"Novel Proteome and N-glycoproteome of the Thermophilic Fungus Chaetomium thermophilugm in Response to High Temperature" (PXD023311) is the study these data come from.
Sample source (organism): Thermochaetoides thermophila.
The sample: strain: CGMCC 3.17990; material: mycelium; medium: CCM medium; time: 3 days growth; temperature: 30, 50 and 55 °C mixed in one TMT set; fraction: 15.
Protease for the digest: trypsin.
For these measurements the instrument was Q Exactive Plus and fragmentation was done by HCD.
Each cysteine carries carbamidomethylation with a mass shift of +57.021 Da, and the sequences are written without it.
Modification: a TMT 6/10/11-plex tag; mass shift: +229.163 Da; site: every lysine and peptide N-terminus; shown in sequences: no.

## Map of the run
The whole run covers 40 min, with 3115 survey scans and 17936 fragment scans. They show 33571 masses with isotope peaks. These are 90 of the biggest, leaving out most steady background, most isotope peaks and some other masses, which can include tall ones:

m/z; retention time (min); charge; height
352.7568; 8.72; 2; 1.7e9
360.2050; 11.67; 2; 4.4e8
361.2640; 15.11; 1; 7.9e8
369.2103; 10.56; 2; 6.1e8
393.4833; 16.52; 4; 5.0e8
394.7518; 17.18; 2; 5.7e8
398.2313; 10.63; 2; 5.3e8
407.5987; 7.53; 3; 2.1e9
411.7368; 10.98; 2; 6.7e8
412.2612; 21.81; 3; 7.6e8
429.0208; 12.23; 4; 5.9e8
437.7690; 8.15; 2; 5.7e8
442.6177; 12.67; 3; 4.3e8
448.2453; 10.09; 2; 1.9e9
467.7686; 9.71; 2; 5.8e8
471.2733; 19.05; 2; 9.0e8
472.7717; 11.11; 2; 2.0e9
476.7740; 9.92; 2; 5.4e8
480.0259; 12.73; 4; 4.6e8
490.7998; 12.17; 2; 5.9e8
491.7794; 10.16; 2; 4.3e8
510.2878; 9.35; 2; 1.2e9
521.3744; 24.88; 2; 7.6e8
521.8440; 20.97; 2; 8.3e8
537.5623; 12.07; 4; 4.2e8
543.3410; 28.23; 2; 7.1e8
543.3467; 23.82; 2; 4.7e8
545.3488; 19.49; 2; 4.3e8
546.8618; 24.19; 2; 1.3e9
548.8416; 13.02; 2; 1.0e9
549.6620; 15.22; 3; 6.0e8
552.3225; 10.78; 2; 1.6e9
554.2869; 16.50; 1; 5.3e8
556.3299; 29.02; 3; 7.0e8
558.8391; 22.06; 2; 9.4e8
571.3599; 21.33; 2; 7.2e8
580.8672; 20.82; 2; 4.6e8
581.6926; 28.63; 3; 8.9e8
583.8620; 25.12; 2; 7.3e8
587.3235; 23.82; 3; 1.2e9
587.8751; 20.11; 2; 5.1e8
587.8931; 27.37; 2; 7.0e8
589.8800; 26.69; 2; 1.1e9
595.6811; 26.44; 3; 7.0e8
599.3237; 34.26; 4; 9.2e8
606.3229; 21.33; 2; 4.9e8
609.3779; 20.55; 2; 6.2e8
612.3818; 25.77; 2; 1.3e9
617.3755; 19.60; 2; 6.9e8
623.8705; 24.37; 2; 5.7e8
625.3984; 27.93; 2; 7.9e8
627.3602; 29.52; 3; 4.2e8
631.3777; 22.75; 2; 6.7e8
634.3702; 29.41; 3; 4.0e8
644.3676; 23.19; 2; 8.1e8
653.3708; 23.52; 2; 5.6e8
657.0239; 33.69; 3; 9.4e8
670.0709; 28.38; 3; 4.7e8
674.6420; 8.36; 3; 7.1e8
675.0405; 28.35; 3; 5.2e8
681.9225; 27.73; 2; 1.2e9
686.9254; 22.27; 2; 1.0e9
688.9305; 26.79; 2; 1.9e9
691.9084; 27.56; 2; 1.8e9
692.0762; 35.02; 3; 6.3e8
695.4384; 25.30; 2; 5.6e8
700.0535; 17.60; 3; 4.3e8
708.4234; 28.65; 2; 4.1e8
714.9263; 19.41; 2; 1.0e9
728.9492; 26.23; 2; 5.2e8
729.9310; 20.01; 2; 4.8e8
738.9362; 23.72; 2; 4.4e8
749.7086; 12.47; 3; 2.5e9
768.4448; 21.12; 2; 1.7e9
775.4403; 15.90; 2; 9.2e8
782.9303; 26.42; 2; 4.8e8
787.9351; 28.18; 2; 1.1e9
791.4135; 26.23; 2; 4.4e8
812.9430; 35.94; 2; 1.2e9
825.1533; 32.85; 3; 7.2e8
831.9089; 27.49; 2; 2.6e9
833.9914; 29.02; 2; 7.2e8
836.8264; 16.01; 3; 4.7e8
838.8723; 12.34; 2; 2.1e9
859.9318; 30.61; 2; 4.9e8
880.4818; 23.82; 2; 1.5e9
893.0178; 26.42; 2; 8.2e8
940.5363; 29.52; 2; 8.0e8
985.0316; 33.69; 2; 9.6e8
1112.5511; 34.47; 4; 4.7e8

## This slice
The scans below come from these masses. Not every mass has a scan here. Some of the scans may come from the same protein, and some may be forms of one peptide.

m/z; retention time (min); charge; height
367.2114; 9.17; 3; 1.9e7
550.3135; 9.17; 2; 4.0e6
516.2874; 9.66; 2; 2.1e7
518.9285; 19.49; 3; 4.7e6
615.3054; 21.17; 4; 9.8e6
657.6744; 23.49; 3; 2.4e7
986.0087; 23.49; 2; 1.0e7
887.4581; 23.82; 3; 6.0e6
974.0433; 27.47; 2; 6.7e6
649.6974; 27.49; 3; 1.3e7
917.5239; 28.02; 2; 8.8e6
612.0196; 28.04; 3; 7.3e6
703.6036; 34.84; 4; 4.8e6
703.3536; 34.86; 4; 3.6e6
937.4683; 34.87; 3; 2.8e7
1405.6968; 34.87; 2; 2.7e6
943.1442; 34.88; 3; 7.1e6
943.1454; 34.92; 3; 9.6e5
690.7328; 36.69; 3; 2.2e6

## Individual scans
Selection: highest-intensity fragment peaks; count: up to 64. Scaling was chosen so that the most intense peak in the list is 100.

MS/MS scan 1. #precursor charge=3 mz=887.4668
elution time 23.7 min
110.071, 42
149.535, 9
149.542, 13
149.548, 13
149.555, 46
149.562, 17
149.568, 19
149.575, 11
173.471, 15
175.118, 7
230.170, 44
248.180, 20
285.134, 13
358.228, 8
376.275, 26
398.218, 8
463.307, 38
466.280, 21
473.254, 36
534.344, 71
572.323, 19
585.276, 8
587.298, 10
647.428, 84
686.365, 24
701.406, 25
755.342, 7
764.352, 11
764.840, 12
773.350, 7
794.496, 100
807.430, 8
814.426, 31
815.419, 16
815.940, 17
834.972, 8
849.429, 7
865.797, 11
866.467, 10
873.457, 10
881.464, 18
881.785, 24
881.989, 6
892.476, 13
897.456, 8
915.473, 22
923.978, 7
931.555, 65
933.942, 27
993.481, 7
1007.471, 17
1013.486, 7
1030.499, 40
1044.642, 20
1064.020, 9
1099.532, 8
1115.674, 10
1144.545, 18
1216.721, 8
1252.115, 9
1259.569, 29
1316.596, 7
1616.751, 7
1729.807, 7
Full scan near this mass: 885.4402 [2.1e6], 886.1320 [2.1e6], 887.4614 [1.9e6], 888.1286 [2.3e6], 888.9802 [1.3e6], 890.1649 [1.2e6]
Fragment matches:
y1 376.275
y2 463.307
y3 534.344
y4 647.428
y5 794.496
y6 931.555
y6 2+ 466.280
y7 1044.642
y8 1115.674
y9 1216.721
y11 2+ 701.406
b2 358.228
b3 473.254
b4 572.323
b5 686.365
b6 814.426
b7 915.473
b8 1030.499
b9 1144.545
b7-H2O 897.456
parent-NH3 3+ 881.464
internal HF 285.134
internal LHF 398.218
H immonium 110.071
intact tag 230.170
Top candidate: GADVNQTN[Deamidated]NNGQTALHFIASK with an M+1 precursor (confidence 65%) or GADVNQTNN[Deamidated]NGQTALHFIASK with an M+1 precursor (confidence 15%) or GADVNQTNNN[Deamidated]GQTALHFIASK with an M+1 precursor (confidence 10%)
Source protein: Putative proteasome regulatory protein (CTHT_0008900, G0S065, Chaetomium thermophilum)

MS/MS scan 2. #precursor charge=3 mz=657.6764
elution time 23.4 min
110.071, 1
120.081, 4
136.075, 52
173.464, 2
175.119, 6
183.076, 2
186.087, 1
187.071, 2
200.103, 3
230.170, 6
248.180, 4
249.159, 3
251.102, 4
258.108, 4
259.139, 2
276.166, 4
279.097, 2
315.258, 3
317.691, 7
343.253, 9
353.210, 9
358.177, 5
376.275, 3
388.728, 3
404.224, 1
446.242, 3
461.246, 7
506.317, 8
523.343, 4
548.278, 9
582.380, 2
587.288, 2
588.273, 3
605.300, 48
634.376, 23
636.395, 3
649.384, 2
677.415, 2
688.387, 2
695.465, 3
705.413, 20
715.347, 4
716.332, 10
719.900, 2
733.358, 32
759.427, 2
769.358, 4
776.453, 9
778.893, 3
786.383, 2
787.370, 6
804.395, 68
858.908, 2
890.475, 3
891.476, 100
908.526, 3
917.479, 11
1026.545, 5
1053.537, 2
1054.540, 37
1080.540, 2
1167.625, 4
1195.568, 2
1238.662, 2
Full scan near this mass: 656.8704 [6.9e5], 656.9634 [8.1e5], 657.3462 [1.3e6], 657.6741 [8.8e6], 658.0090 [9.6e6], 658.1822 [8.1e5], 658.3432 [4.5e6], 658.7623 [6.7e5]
Fragment matches:
y1 175.119
y2 276.166
y3 404.224
y4 461.246
y5 548.278
y6 605.300
y7 733.358
y8 804.395
y9 917.479
y10 1080.540
y11 1195.568
b1 343.253
b2 506.317
b3 634.376
b4 705.413
b5 776.453
b6 891.476
b7 1054.540
b8 1167.625
b9 1238.662
y2-NH3 259.139
y6-H2O 587.288
y6-NH3 588.273
y7-H2O 715.347
y7-NH3 716.332
y7-H2O 2+ 358.177
y8-H2O 786.383
y8-NH3 787.370
b4-NH3 688.387
b5-NH3 759.427
a1 315.258
a4 677.415
a7 1026.545
internal QG 186.087
internal AD 187.071
internal QA 200.103
internal DY-CO 251.102
internal AAD 258.108
internal DY 279.097
Y immonium 136.075
intact tag 230.170
Top candidate: IYQAADYIAQGSGQTR (confidence 99%)
Source protein: 5-methyltetrahydropteroyltriglutamate-homocysteine S-methyltransferase-like protein (CTHT_0007760, G0RYS8, Chaetomium thermophilum)

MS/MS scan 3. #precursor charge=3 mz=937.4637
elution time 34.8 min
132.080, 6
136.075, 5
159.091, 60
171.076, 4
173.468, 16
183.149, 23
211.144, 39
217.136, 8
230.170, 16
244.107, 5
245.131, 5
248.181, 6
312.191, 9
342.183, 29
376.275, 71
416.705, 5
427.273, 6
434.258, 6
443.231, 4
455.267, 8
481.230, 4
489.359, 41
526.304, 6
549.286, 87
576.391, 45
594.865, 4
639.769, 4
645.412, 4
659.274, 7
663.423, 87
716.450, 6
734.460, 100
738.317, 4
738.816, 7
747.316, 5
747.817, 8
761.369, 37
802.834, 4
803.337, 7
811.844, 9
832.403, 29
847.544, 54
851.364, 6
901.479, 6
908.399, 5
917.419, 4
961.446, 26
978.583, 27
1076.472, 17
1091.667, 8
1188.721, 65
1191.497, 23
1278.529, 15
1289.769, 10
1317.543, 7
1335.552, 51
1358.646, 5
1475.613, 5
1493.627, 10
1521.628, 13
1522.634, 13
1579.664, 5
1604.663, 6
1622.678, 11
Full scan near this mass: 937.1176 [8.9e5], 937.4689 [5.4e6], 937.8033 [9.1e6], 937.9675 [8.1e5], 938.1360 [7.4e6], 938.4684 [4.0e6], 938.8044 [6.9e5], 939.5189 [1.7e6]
Fragment matches:
y1 376.275
y2 489.359
y3 576.391
y4 663.423
y5 734.460
y6 847.544
y7 978.583
y8 1091.667
y9 1188.721
y9 2+ 594.865
y10 1289.769
b2 434.258
b3 549.286
b5 761.369
b6 832.403
b7 961.446
b8 1076.472
b9 1191.497
b10 1278.529
b11 1335.552
b12 1521.628
b13 1622.678
y4-H2O 645.412
y5-H2O 716.450
b11-H2O 1317.543
b13-H2O 1604.663
a12 1493.627
internal PL-CO 183.149
internal PL 211.144
internal LM-CO 217.136
internal GW 244.107
internal LM 245.131
internal TPL 312.191
internal PLM 342.183
internal TPLM 443.231
internal PLMI 455.267
internal PLMIA 526.304
W immonium 159.091
intact tag 230.170
b12 isotope 1522.634
Top candidate: GFDPDAEDDSGWTPLMIASSIK (confidence 90%)
Source protein: Putative proteasome regulatory protein (CTHT_0008900, G0S065, Chaetomium thermophilum)

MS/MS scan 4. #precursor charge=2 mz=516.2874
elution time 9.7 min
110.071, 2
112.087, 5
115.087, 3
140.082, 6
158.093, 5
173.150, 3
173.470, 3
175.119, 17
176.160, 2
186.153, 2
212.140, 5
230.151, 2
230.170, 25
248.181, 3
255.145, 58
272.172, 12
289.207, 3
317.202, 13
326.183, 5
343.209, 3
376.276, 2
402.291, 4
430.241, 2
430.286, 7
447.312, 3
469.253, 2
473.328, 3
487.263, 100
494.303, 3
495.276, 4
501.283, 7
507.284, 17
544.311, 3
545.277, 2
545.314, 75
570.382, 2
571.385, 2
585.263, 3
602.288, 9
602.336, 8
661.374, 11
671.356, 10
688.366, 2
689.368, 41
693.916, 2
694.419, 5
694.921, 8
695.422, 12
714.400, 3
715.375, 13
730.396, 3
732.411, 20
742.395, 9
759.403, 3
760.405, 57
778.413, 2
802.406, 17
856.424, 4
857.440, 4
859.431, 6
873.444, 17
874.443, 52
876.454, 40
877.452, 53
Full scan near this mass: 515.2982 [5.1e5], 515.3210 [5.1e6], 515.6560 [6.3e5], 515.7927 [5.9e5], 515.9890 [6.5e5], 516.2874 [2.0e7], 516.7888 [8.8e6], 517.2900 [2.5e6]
Fragment matches:
y1 175.119
y2 272.172
y3 343.209
y4 430.241
y5 487.263
y6 602.288
y7 715.375
b1 317.202
b2 430.286
b3 545.314
b4 602.336
b5 689.368
b6 760.405
y1-NH3 158.093
y2-NH3 255.145
y3-NH3 326.183
y5-H2O 469.253
y6-NH3 585.263
b5-H2O 671.356
b6-H2O 742.395
a1 289.207
a2 402.291
a5 661.374
a6 732.411
parent-H2O 2+ 507.284
R-NH3 immonium 112.087
intact tag 230.170
Top candidate: SLDGSAPR (confidence 99%)
Source protein: DUF7918 domain-containing protein (CTHT_0042800, G0SAM4, Chaetomium thermophilum)

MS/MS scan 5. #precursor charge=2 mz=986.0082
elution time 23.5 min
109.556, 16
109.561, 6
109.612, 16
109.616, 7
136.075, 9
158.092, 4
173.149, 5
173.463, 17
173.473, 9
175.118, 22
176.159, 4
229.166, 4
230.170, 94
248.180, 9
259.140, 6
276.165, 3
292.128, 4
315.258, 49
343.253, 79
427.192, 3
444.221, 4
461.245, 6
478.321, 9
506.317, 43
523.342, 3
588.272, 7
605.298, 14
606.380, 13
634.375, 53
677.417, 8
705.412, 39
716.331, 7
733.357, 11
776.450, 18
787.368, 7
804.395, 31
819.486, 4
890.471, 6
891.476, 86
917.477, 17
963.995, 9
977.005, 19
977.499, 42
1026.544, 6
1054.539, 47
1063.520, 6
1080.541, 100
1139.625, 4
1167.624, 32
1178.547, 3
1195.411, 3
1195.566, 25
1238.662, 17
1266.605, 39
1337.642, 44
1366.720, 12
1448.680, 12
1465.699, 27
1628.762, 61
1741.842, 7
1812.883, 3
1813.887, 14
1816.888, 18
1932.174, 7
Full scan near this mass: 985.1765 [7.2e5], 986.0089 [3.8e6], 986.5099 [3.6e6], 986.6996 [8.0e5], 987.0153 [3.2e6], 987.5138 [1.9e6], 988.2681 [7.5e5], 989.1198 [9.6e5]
The same neutral mass as scan 2, at another charge and at about the same time. Shared peaks include scan 2's y2, y4, y6, y7, y8, y9, y10 and y11.
Fragment matches:
y1 175.118
y2 276.165
y4 461.245
y6 605.298
y7 733.357
y8 804.395
y9 917.477
y10 1080.541
y11 1195.566
y12 1266.605
y13 1337.642
y14 1465.699
y15 1628.762
b1 343.253
b2 506.317
b3 634.375
b4 705.412
b5 776.450
b6 891.476
b7 1054.539
b8 1167.624
b9 1238.662
b10 1366.720
y1-NH3 158.092
y2-NH3 259.140
y4-NH3 444.221
y6-NH3 588.272
y7-NH3 716.331
y8-NH3 787.368
y10-NH3 1063.520
y11-NH3 1178.547
y14-NH3 1448.680
a1 315.258
a2 478.321
a3 606.380
a4 677.417
a7 1026.544
a8 1139.625
parent-H2O 2+ 977.005
parent-NH3 2+ 977.499
internal YQ 292.128
Y immonium 136.075
intact tag 230.170
Top candidate: IYQAADYIAQGSGQTR (confidence 99%)
Source protein: 5-methyltetrahydropteroyltriglutamate-homocysteine S-methyltransferase-like protein (CTHT_0007760, G0RYS8, Chaetomium thermophilum)

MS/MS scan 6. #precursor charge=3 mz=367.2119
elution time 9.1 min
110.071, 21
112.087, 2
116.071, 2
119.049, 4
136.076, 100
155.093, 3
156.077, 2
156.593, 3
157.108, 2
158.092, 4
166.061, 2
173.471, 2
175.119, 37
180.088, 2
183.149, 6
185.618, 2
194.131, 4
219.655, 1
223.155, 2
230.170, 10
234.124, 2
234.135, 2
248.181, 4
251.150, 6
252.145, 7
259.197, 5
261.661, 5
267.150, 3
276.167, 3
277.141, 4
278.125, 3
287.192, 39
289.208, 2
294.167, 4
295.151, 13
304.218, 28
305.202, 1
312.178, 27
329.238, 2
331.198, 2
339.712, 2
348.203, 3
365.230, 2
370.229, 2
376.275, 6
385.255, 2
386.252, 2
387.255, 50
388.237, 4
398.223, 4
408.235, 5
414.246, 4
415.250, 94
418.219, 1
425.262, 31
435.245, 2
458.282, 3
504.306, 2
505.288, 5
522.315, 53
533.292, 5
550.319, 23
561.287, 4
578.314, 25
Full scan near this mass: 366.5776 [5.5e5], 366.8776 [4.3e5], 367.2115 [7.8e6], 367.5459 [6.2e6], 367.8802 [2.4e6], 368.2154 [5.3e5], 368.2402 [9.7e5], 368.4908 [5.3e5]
Fragment matches:
y1 175.119
y2 312.178
y2 2+ 156.593
y3 425.262
y4 522.315
y4 2+ 261.661
b1 287.192
b2 415.250
b3 578.314
y1-H2O 157.108
y1-NH3 158.092
y2-H2O 294.167
y2-NH3 295.151
y3-NH3 408.235
y4-H2O 504.306
y4-NH3 505.288
b2-NH3 398.223
b3-NH3 561.287
a1 259.197
a2 387.255
a3 550.319
internal LH-CO 223.155
internal LH 251.150
internal PLH 348.203
H immonium 110.071
R-NH3 immonium 112.087
Y immonium 136.076
intact tag 230.170
Top candidate: GQYPLHR (confidence 99%)
Source protein: Putative proteasome regulatory protein (CTHT_0008900, G0S065, Chaetomium thermophilum)

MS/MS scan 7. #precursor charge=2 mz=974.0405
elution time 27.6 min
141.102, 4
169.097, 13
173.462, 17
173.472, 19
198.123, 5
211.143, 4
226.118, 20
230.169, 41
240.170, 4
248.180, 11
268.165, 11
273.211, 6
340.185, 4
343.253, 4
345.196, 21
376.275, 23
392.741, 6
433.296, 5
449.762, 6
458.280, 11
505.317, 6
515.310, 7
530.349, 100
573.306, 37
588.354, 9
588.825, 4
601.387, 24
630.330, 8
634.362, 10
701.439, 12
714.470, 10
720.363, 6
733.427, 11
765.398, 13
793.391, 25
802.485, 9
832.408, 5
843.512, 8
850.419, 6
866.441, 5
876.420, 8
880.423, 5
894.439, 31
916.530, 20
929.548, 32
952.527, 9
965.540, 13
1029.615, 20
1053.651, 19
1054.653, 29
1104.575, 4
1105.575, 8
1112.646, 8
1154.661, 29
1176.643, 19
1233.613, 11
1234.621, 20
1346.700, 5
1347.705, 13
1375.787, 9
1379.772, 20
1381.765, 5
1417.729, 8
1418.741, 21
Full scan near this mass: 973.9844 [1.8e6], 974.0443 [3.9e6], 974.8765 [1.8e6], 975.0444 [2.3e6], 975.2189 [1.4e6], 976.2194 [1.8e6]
Fragment matches:
y1 376.275
y2 433.296
y3 530.349
y4 601.387
y5 714.470
y6 843.512
y8 1053.651
b1 345.196
b2 458.280
b3 573.306
b4 630.330
b5 793.391
b6 894.439
b8 1104.575
b9 1233.613
b10 1346.700
b11 1417.729
b6-H2O 876.420
a5 765.398
a6 866.441
internal AP-CO 141.102
internal AP 169.097
internal PL 211.143
internal APG 226.118
internal PLE 340.185
intact tag 230.169
Top candidate: DIDGYTPLELAPGK (confidence 99%)
Source protein: Putative proteasome regulatory protein (CTHT_0008900, G0S065, Chaetomium thermophilum)

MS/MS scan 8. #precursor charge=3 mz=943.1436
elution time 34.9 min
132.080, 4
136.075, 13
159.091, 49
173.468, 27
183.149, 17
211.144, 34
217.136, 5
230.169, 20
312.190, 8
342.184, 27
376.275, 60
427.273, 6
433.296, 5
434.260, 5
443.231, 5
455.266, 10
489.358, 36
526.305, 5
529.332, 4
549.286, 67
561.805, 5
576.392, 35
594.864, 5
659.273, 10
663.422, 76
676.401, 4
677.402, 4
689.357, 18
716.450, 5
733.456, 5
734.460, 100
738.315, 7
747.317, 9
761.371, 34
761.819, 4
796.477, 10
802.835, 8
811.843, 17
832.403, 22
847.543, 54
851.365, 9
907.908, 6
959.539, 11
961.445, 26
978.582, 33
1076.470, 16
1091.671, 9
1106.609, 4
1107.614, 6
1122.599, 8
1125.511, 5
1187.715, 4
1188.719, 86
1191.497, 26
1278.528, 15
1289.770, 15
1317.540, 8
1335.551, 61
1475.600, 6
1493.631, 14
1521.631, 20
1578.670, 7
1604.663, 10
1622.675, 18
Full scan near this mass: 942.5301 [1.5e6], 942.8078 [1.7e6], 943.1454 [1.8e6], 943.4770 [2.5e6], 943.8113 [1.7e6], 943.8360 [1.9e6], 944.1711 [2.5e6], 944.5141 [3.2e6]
Fragment matches:
y1 376.275
y2 489.358
y3 576.392
y4 663.422
y5 734.460
y6 847.543
y7 978.582
y8 1091.671
y9 1188.719
y9 2+ 594.864
y10 1289.770
b2 434.260
b3 549.286
b5 761.371
b6 832.403
b7 961.445
b8 1076.470
b9 1191.497
b10 1278.528
b11 1335.551
y5-H2O 716.450
b11-H2O 1317.540
internal PL-CO 183.149
internal PL 211.144
internal TPL 312.190
internal PLM 342.184
internal TPLM 443.231
internal PLMI 455.266
internal PLMIA 526.305
W immonium 159.091
intact tag 230.169
Top candidate: GFDPDAEDDSGW[Oxidation]TPLMIASSIK with an M+1 precursor (confidence 90%)
Source protein: Putative proteasome regulatory protein (CTHT_0008900, G0S065, Chaetomium thermophilum)

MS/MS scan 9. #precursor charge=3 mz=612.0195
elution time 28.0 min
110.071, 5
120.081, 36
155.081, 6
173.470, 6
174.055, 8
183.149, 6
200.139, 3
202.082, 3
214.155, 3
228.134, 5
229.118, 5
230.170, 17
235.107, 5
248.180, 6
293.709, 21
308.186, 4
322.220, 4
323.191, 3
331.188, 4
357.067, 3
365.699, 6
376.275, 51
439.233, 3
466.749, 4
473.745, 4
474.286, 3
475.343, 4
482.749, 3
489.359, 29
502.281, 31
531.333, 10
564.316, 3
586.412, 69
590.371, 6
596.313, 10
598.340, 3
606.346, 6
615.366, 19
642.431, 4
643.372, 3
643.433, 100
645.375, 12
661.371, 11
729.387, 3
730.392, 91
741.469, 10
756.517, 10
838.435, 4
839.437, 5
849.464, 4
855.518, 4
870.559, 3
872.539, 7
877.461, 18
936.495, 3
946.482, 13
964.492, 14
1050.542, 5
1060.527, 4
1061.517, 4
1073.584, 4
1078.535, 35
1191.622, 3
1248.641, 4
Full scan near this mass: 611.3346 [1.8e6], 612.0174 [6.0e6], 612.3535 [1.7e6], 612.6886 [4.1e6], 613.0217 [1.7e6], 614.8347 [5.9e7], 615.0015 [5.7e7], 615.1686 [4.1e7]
Fragment matches:
y1 376.275
y2 489.359
y3 586.412
y3 2+ 293.709
y4 643.433
y4 2+ 322.220
y5 756.517
y6 870.559
b3 502.281
b4 615.366
b5 730.392
b6 877.461
b7 964.492
b8 1078.535
b9 1191.622
b10 1248.641
b4-NH3 598.340
b7-H2O 946.482
b8-H2O 1060.527
b8-NH3 1061.517
a3 474.286
a6 849.464
a7 936.495
a8 1050.542
parent-NH3 3+ 606.346
internal GP 155.081
internal NL-CO 200.139
internal SN 202.082
internal NL 228.134
internal LD 229.118
internal FS 235.107
F immonium 120.081
intact tag 230.170
Top candidate: SGQLDFSNLGPLK (confidence 99%)
Source protein: DUF7918 domain-containing protein (CTHT_0042800, G0SAM4, Chaetomium thermophilum)

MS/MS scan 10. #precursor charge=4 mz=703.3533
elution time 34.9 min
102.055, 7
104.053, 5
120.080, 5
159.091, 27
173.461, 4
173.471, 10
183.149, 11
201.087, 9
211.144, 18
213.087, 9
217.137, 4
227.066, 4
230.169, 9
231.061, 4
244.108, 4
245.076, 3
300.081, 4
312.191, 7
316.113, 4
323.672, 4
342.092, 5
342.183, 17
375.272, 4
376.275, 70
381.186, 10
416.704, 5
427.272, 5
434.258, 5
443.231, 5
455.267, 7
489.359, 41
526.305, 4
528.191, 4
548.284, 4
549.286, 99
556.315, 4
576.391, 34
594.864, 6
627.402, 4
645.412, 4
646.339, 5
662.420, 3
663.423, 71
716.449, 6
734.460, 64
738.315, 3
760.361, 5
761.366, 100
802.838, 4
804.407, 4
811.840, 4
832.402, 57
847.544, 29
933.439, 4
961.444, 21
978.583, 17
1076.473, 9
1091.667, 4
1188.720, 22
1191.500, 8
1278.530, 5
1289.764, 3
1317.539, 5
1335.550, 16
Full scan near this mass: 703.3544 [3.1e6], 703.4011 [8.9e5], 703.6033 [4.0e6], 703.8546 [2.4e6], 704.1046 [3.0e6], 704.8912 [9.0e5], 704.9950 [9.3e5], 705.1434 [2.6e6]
Same neutral mass as scan 3, at another charge and at about the same time. Shared peaks include scan 3's y4, y5, y6, y7, y8, y9, y9 2+ and y10.
Fragment matches:
y1 376.275
y2 489.359
y3 576.391
y4 663.423
y5 734.460
y6 847.544
y7 978.583
y8 1091.667
y9 1188.720
y9 2+ 594.864
y10 1289.764
b2 434.258
b3 549.286
b4 646.339
b5 761.366
b6 832.402
b7 961.444
b8 1076.473
b9 1191.500
b10 1278.530
b11 1335.550
y4-H2O 645.412
y5-H2O 716.449
b11-H2O 1317.539
a6 804.407
internal PL-CO 183.149
internal AE 201.087
internal PL 211.144
internal DP 213.087
internal ED-H2O 227.066
internal DD 231.061
internal GW 244.108
internal ED 245.076
internal TPL 312.191
internal DAE 316.113
internal PLM 342.183
internal TPLM 443.231
internal PLMI 455.267
internal PLMIA 526.305
internal PDAED 528.191
E immonium 102.055
M immonium 104.053
F immonium 120.080
W immonium 159.091
intact tag 230.169
Top candidate: GFDPDAEDDSGWTPLMIASSIK (confidence 99%)
Source protein: Putative proteasome regulatory protein (CTHT_0008900, G0S065, Chaetomium thermophilum)

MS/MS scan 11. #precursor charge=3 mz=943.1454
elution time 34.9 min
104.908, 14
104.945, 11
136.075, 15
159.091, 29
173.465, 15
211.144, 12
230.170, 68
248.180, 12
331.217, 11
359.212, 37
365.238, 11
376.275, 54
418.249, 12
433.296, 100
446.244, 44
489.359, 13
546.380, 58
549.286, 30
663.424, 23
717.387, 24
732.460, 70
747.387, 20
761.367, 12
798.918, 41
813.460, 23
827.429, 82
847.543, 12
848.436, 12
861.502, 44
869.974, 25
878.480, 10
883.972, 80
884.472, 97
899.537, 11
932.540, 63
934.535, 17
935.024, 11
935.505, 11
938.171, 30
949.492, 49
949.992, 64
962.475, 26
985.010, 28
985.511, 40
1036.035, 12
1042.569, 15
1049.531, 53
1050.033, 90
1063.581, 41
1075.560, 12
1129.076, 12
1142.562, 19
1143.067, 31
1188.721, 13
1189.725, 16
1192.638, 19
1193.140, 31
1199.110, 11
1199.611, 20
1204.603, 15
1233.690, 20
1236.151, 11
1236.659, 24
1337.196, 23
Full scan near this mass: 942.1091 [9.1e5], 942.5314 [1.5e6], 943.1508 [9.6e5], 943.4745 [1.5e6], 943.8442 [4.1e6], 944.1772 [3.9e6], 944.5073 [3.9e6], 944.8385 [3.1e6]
Fragment matches:
y1 376.275
y2 489.359
y4 663.424
y6 847.543
b3 549.286
b5 761.367
W immonium 159.091
intact tag 230.170
Top candidate: GFDPDAEDDSGWTPLM[Oxidation]IASSIK with an M+1 precursor (confidence 45%) or GFDPDAEDDSGW[Oxidation]TPLMIASSIK with an M+1 precursor (confidence 20%) or something else (confidence 35%)
Localization is not certain.
Source protein: Putative proteasome regulatory protein (CTHT_0008900, G0S065, Chaetomium thermophilum), if the peptide is right

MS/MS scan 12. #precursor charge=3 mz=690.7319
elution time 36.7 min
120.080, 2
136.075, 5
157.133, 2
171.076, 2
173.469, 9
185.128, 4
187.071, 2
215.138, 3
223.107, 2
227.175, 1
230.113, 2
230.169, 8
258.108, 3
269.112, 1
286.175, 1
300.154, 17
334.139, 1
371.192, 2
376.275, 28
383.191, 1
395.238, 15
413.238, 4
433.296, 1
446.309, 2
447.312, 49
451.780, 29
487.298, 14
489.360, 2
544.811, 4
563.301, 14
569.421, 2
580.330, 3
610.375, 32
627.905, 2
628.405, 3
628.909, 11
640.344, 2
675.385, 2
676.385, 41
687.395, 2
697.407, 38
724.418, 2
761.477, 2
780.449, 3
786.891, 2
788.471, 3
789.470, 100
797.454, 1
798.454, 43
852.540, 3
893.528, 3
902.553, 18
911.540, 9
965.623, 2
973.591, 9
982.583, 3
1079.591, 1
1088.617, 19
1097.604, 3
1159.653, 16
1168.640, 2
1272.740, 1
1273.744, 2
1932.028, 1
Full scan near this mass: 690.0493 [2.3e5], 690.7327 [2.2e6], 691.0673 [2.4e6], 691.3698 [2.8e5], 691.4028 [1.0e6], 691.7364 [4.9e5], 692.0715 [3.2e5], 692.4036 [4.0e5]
Fragment matches:
y1 376.275
y2 447.312
y3 610.375
y4 697.407
y5 798.454
y6 911.540
y7 982.583
y8 1097.604
y9 1168.640
b3 563.301
b4 676.385
b5 789.470
b6 902.553
b7 973.591
b8 1088.617
b9 1159.653
b10 1272.740
y5-H2O 780.449
y6-H2O 893.528
y8-H2O 1079.591
a5 761.477
internal LA-CO 157.133
internal LA 185.128
internal AD 187.071
internal LT 215.138
internal IL 227.175
internal ADA 258.108
internal ALT 286.175
internal ADI 300.154
internal LADA 371.192
internal ADIL 413.238
F immonium 120.080
Y immonium 136.075
intact tag 230.169
b10 isotope 1273.744
Top candidate: FADILLADALTSYAK (confidence 99%)
Source protein: EXS domain-containing protein (CTHT_0056720, G0SCC4, Chaetomium thermophilum)

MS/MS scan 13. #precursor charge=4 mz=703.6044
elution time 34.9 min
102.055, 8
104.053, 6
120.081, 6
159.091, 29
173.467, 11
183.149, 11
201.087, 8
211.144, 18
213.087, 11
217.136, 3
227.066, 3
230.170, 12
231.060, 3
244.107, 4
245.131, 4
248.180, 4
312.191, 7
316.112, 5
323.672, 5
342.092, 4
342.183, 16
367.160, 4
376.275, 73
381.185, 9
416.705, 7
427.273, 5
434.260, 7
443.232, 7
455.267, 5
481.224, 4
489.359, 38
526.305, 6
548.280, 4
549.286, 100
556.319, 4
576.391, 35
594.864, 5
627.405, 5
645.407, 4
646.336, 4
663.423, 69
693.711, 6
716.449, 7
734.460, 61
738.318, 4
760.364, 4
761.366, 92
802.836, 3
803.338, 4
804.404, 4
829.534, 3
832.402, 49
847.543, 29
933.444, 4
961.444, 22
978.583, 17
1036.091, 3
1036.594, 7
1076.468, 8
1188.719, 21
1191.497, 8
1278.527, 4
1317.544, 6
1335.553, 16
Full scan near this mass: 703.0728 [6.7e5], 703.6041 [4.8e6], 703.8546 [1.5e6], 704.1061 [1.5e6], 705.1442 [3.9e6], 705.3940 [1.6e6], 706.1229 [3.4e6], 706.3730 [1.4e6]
Fragment matches:
y1 376.275
y2 489.359
y3 576.391
y4 663.423
y5 734.460
y6 847.543
y7 978.583
y9 1188.719
y9 2+ 594.864
b2 434.260
b3 549.286
b4 646.336
b5 761.366
b6 832.402
b7 961.444
b8 1076.468
b9 1191.497
b10 1278.527
b11 1335.553
y4-H2O 645.407
y5-H2O 716.449
y6-H2O 829.534
b11-H2O 1317.544
a6 804.404
a7 933.444
internal PL-CO 183.149
internal AE 201.087
internal PL 211.144
internal DP 213.087
internal LM-CO 217.136
internal DD 231.060
internal GW 244.107
internal LM 245.131
internal TPL 312.191
internal DAE 316.112
internal PLM 342.183
internal TPLM 443.232
internal PLMI 455.267
internal PLMIA 526.305
E immonium 102.055
M immonium 104.053
F immonium 120.081
W immonium 159.091
intact tag 230.170
Top candidate: GFDPDAEDDSGWTPLMIASSIK with an M+1 precursor (confidence 99%)
Source protein: Putative proteasome regulatory protein (CTHT_0008900, G0S065, Chaetomium thermophilum)

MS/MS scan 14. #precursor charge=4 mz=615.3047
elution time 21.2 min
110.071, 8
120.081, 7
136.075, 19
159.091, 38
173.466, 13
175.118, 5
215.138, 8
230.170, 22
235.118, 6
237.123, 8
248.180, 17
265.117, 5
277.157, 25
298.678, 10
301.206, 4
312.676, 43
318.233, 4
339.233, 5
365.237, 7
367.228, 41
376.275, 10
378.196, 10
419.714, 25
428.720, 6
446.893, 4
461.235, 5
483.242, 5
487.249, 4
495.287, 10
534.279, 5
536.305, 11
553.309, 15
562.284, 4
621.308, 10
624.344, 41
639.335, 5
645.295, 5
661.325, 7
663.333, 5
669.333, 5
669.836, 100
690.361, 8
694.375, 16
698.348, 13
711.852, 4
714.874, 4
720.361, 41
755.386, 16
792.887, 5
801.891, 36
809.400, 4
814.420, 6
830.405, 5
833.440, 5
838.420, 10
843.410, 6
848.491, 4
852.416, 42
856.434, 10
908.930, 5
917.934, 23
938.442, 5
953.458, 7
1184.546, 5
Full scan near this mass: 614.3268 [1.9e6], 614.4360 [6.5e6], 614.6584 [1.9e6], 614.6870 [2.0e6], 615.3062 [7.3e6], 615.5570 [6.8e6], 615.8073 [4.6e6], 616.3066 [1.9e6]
Fragment matches:
y1 376.275
y2 536.305
y4 694.375
y5 809.400
y6 938.442
y8 2+ 621.308
y9 2+ 669.836
y9 3+ 446.893
y10 2+ 720.361
y11 2+ 801.891
y12 2+ 852.416
y13 2+ 917.934
y14 2+ 953.458
b1 367.228
b2 553.309
b2 2+ 277.157
b3 624.344
b3 2+ 312.676
b4 755.386
b4 2+ 378.196
b5 856.434
b5 2+ 428.720
y9-NH3 2+ 661.325
y10-NH3 2+ 711.852
y11-H2O 2+ 792.887
y12-H2O 2+ 843.410
y13-H2O 2+ 908.930
b5-H2O 838.420
b5-H2O 2+ 419.714
a1 339.233
internal TY-CO 237.123
internal TY 265.117
internal PFRED 645.295
H immonium 110.071
F immonium 120.081
Y immonium 136.075
W immonium 159.091
intact tag 230.170
Top candidate: HWAMTYTPFREDGTCK (confidence 99%)
Source protein: Probable beta-glucosidase btgE (CTHT_0059730, G0SEU4, Chaetomium thermophilum)

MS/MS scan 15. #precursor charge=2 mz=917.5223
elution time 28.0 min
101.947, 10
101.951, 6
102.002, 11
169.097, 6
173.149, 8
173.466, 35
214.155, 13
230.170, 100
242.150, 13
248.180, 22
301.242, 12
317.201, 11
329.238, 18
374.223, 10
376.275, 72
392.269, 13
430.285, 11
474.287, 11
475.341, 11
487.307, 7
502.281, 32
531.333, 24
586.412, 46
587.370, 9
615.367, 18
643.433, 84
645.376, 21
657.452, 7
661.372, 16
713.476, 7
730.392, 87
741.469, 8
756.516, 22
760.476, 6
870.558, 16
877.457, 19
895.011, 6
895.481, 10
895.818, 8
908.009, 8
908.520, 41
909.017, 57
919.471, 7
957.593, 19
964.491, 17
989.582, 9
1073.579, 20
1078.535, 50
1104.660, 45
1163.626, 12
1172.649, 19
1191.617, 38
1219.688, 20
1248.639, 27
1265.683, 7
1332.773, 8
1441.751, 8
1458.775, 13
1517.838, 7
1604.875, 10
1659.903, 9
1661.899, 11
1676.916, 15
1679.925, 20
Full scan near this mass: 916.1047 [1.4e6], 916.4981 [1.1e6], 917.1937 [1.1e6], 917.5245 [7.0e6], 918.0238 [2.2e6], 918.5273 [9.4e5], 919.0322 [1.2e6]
The same neutral mass as scan 9, in a different charge state and at about the same time. Shared peaks include scan 9's b8, b9, b10, y1, y3, y4, y5 and y6.
Fragment matches:
y1 376.275
y3 586.412
y4 643.433
y5 756.516
y6 870.558
y7 957.593
y8 1104.660
y9 1219.688
y10 1332.773
y12 1517.838
b1 317.201
b2 374.223
b3 502.281
b4 615.367
b5 730.392
b6 877.457
b7 964.491
b8 1078.535
b9 1191.617
b10 1248.639
b12 1458.775
b12-NH3 1441.751
a3 474.287
a4 587.370
a9 1163.626
parent-H2O 2+ 908.520
parent-NH3 2+ 909.017
internal QL-CO 214.155
internal QL 242.150
intact tag 230.170
Top candidate: SGQLDFSNLGPLK (confidence 99%)
Source protein: DUF7918 domain-containing protein (CTHT_0042800, G0SAM4, Chaetomium thermophilum)

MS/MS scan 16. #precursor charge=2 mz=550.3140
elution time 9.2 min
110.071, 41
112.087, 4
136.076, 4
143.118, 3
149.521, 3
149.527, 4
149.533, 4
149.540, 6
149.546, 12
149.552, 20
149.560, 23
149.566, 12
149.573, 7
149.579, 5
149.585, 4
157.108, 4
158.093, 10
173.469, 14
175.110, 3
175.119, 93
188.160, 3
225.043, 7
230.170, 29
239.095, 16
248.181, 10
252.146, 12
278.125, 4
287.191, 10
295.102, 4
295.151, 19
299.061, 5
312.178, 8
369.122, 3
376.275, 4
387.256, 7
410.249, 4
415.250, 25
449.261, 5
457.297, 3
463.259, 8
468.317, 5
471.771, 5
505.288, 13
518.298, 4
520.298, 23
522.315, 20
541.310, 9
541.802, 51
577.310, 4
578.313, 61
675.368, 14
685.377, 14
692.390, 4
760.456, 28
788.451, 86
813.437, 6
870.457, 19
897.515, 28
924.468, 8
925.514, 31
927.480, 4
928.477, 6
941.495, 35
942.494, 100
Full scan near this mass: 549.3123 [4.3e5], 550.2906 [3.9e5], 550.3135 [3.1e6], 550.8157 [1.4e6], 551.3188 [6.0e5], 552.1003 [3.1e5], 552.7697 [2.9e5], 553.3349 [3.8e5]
Same neutral mass as scan 6, in a different charge state and at about the same time. The peaks in common include scan 6's b1, b2, b3, y1, y2 and y4.
Fragment matches:
y1 175.119
y2 312.178
y4 522.315
y5 685.377
y6 813.437
b1 287.191
b2 415.250
b3 578.313
b4 675.368
b5 788.451
b6 925.514
b6 2+ 463.259
y1-H2O 157.108
y1-NH3 158.093
y2-NH3 295.151
y4-NH3 505.288
a2 387.256
a5 760.456
a6 897.515
parent-H2O 2+ 541.310
parent-NH3 2+ 541.802
H immonium 110.071
R-NH3 immonium 112.087
Y immonium 136.076
intact tag 230.170
Top candidate: GQYPLHR (confidence 99%)
Source protein: Putative proteasome regulatory protein (CTHT_0008900, G0S065, Chaetomium thermophilum)

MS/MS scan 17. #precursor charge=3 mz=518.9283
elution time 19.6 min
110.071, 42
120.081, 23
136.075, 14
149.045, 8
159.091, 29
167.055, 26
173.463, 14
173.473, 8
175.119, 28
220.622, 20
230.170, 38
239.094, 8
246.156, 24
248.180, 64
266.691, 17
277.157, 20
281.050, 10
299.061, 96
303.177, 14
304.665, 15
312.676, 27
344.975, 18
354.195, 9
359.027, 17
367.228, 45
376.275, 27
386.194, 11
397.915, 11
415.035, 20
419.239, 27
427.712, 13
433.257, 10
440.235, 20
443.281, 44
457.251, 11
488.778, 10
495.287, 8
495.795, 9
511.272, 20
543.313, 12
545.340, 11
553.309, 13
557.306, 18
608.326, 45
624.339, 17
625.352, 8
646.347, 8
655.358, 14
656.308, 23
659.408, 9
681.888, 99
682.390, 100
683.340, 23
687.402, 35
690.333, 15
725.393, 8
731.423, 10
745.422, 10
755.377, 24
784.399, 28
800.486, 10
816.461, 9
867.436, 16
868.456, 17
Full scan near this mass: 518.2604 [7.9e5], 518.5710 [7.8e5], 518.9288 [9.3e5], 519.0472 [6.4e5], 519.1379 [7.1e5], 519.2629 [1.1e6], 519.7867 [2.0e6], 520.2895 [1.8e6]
Against scan 14, the neutral mass is about 903.43 Da lighter. The peaks in common include that scan's b1, b2, b2 2+, b3 and b3 2+.
Fragment matches:
y1 175.119
y3 419.239
y6 784.399
b1 367.228
b2 553.309
b2 2+ 277.157
b3 624.339
b3 2+ 312.676
b4 2+ 386.194
y7-CH4SO 867.436
b5-H2O 2+ 427.712
H immonium 110.071
F immonium 120.081
Y immonium 136.075
W immonium 159.091
intact tag 230.170
Top candidate: HWAM[Oxidation]TYTPFR (confidence 99%)
Source protein: Probable beta-glucosidase btgE (CTHT_0059730, G0SEU4, Chaetomium thermophilum)

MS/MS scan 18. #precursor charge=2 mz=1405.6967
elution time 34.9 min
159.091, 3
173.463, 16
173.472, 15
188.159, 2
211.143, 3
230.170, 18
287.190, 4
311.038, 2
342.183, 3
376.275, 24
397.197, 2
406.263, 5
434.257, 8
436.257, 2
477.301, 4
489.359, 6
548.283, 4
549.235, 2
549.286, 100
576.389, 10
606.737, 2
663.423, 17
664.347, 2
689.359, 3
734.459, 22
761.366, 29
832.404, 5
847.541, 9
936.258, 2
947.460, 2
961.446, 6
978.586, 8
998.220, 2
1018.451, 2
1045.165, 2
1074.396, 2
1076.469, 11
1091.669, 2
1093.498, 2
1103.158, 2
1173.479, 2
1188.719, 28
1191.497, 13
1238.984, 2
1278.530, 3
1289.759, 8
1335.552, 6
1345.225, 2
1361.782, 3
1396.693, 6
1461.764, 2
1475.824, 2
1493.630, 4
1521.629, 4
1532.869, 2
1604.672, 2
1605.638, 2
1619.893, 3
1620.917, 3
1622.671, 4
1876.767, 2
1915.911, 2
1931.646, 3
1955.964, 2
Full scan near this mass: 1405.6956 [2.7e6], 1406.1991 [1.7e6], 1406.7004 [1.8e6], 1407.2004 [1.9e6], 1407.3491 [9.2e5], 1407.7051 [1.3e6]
The same neutral mass as scan 10, at another charge and at about the same time. Shared peaks include that scan's y3, y4, y5, y6, y7, y8, y9 and y10.
Fragment matches:
y1 376.275
y2 489.359
y3 576.389
y4 663.423
y5 734.459
y6 847.541
y7 978.586
y8 1091.669
y9 1188.719
y10 1289.759
y12 1532.869
y13 1619.893
b1 287.190
b2 434.257
b3 549.286
b5 761.366
b6 832.404
b7 961.446
b8 1076.469
b9 1191.497
b10 1278.530
b11 1335.552
b12 1521.629
b13 1622.671
b9-H2O 1173.479
b13-H2O 1604.672
a2 406.263
a12 1493.630
parent-H2O 2+ 1396.693
internal PL 211.143
internal PLM 342.183
W immonium 159.091
intact tag 230.170
Top candidate: GFDPDAEDDSGWTPLMIASSIK (confidence 99%)
Source protein: Putative proteasome regulatory protein (CTHT_0008900, G0S065, Chaetomium thermophilum)

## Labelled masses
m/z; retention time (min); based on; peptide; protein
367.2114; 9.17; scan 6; GQYPLHR; Putative proteasome regulatory protein (G0S065)
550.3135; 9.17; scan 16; GQYPLHR; Putative proteasome regulatory protein (G0S065)
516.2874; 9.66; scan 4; SLDGSAPR; DUF7918 domain-containing protein (G0SAM4)
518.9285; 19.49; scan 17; HWAM[Oxidation]TYTPFR; Probable beta-glucosidase btgE (G0SEU4)
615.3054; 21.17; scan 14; HWAMTYTPFREDGTCK; Probable beta-glucosidase btgE (G0SEU4)
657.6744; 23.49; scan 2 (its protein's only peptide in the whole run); IYQAADYIAQGSGQTR; 5-methyltetrahydropteroyltriglutamate-homocysteine S-methyltransferase-like protein (G0RYS8) (rests on one peptide)
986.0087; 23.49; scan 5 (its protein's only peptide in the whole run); IYQAADYIAQGSGQTR; 5-methyltetrahydropteroyltriglutamate-homocysteine S-methyltransferase-like protein (G0RYS8) (rests on one peptide)
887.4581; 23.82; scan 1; GADVNQTN[Deamidated]NNGQTALHFIASK with an M+1 precursor (uncertain); Putative proteasome regulatory protein (G0S065)
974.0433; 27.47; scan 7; DIDGYTPLELAPGK; Putative proteasome regulatory protein (G0S065)
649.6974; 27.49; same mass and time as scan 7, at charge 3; DIDGYTPLELAPGK; Putative proteasome regulatory protein (G0S065)
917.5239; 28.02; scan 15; SGQLDFSNLGPLK; DUF7918 domain-containing protein (G0SAM4)
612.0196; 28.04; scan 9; SGQLDFSNLGPLK; DUF7918 domain-containing protein (G0SAM4)
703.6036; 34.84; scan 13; GFDPDAEDDSGWTPLMIASSIK with an M+1 precursor; Putative proteasome regulatory protein (G0S065)
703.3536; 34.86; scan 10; GFDPDAEDDSGWTPLMIASSIK; Putative proteasome regulatory protein (G0S065)
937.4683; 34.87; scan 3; GFDPDAEDDSGWTPLMIASSIK; Putative proteasome regulatory protein (G0S065)
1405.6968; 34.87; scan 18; GFDPDAEDDSGWTPLMIASSIK; Putative proteasome regulatory protein (G0S065)
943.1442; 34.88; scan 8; GFDPDAEDDSGW[Oxidation]TPLMIASSIK with an M+1 precursor; Putative proteasome regulatory protein (G0S065)
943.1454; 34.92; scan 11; GFDPDAEDDSGWTPLM[Oxidation]IASSIK with an M+1 precursor (only a guess); Putative proteasome regulatory protein (G0S065), if the peptide is right
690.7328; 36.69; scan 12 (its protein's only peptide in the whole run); FADILLADALTSYAK; EXS domain-containing protein (G0SCC4) (rests on one peptide)

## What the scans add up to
- Scans 1, 3, 6, 7, 8, 10, 13, 16 and 18: 4 peptides of Putative proteasome regulatory protein (CTHT_0008900, G0S065, Chaetomium thermophilum). These scans cover residues 65-86, 99-119, 145-151 and 208-221 of its 238 residues. Scan 11 may belong here too.
- Scans 4, 9 and 15: 2 peptides of DUF7918 domain-containing protein (CTHT_0042800, G0SAM4, Chaetomium thermophilum). These scans cover residues 214-221 and 367-379 of its 606 residues.
- Scans 14 and 17: 2 peptides of Probable beta-glucosidase btgE (CTHT_0059730, G0SEU4, Chaetomium thermophilum). These scans cover residues 290-305 of its 552 residues.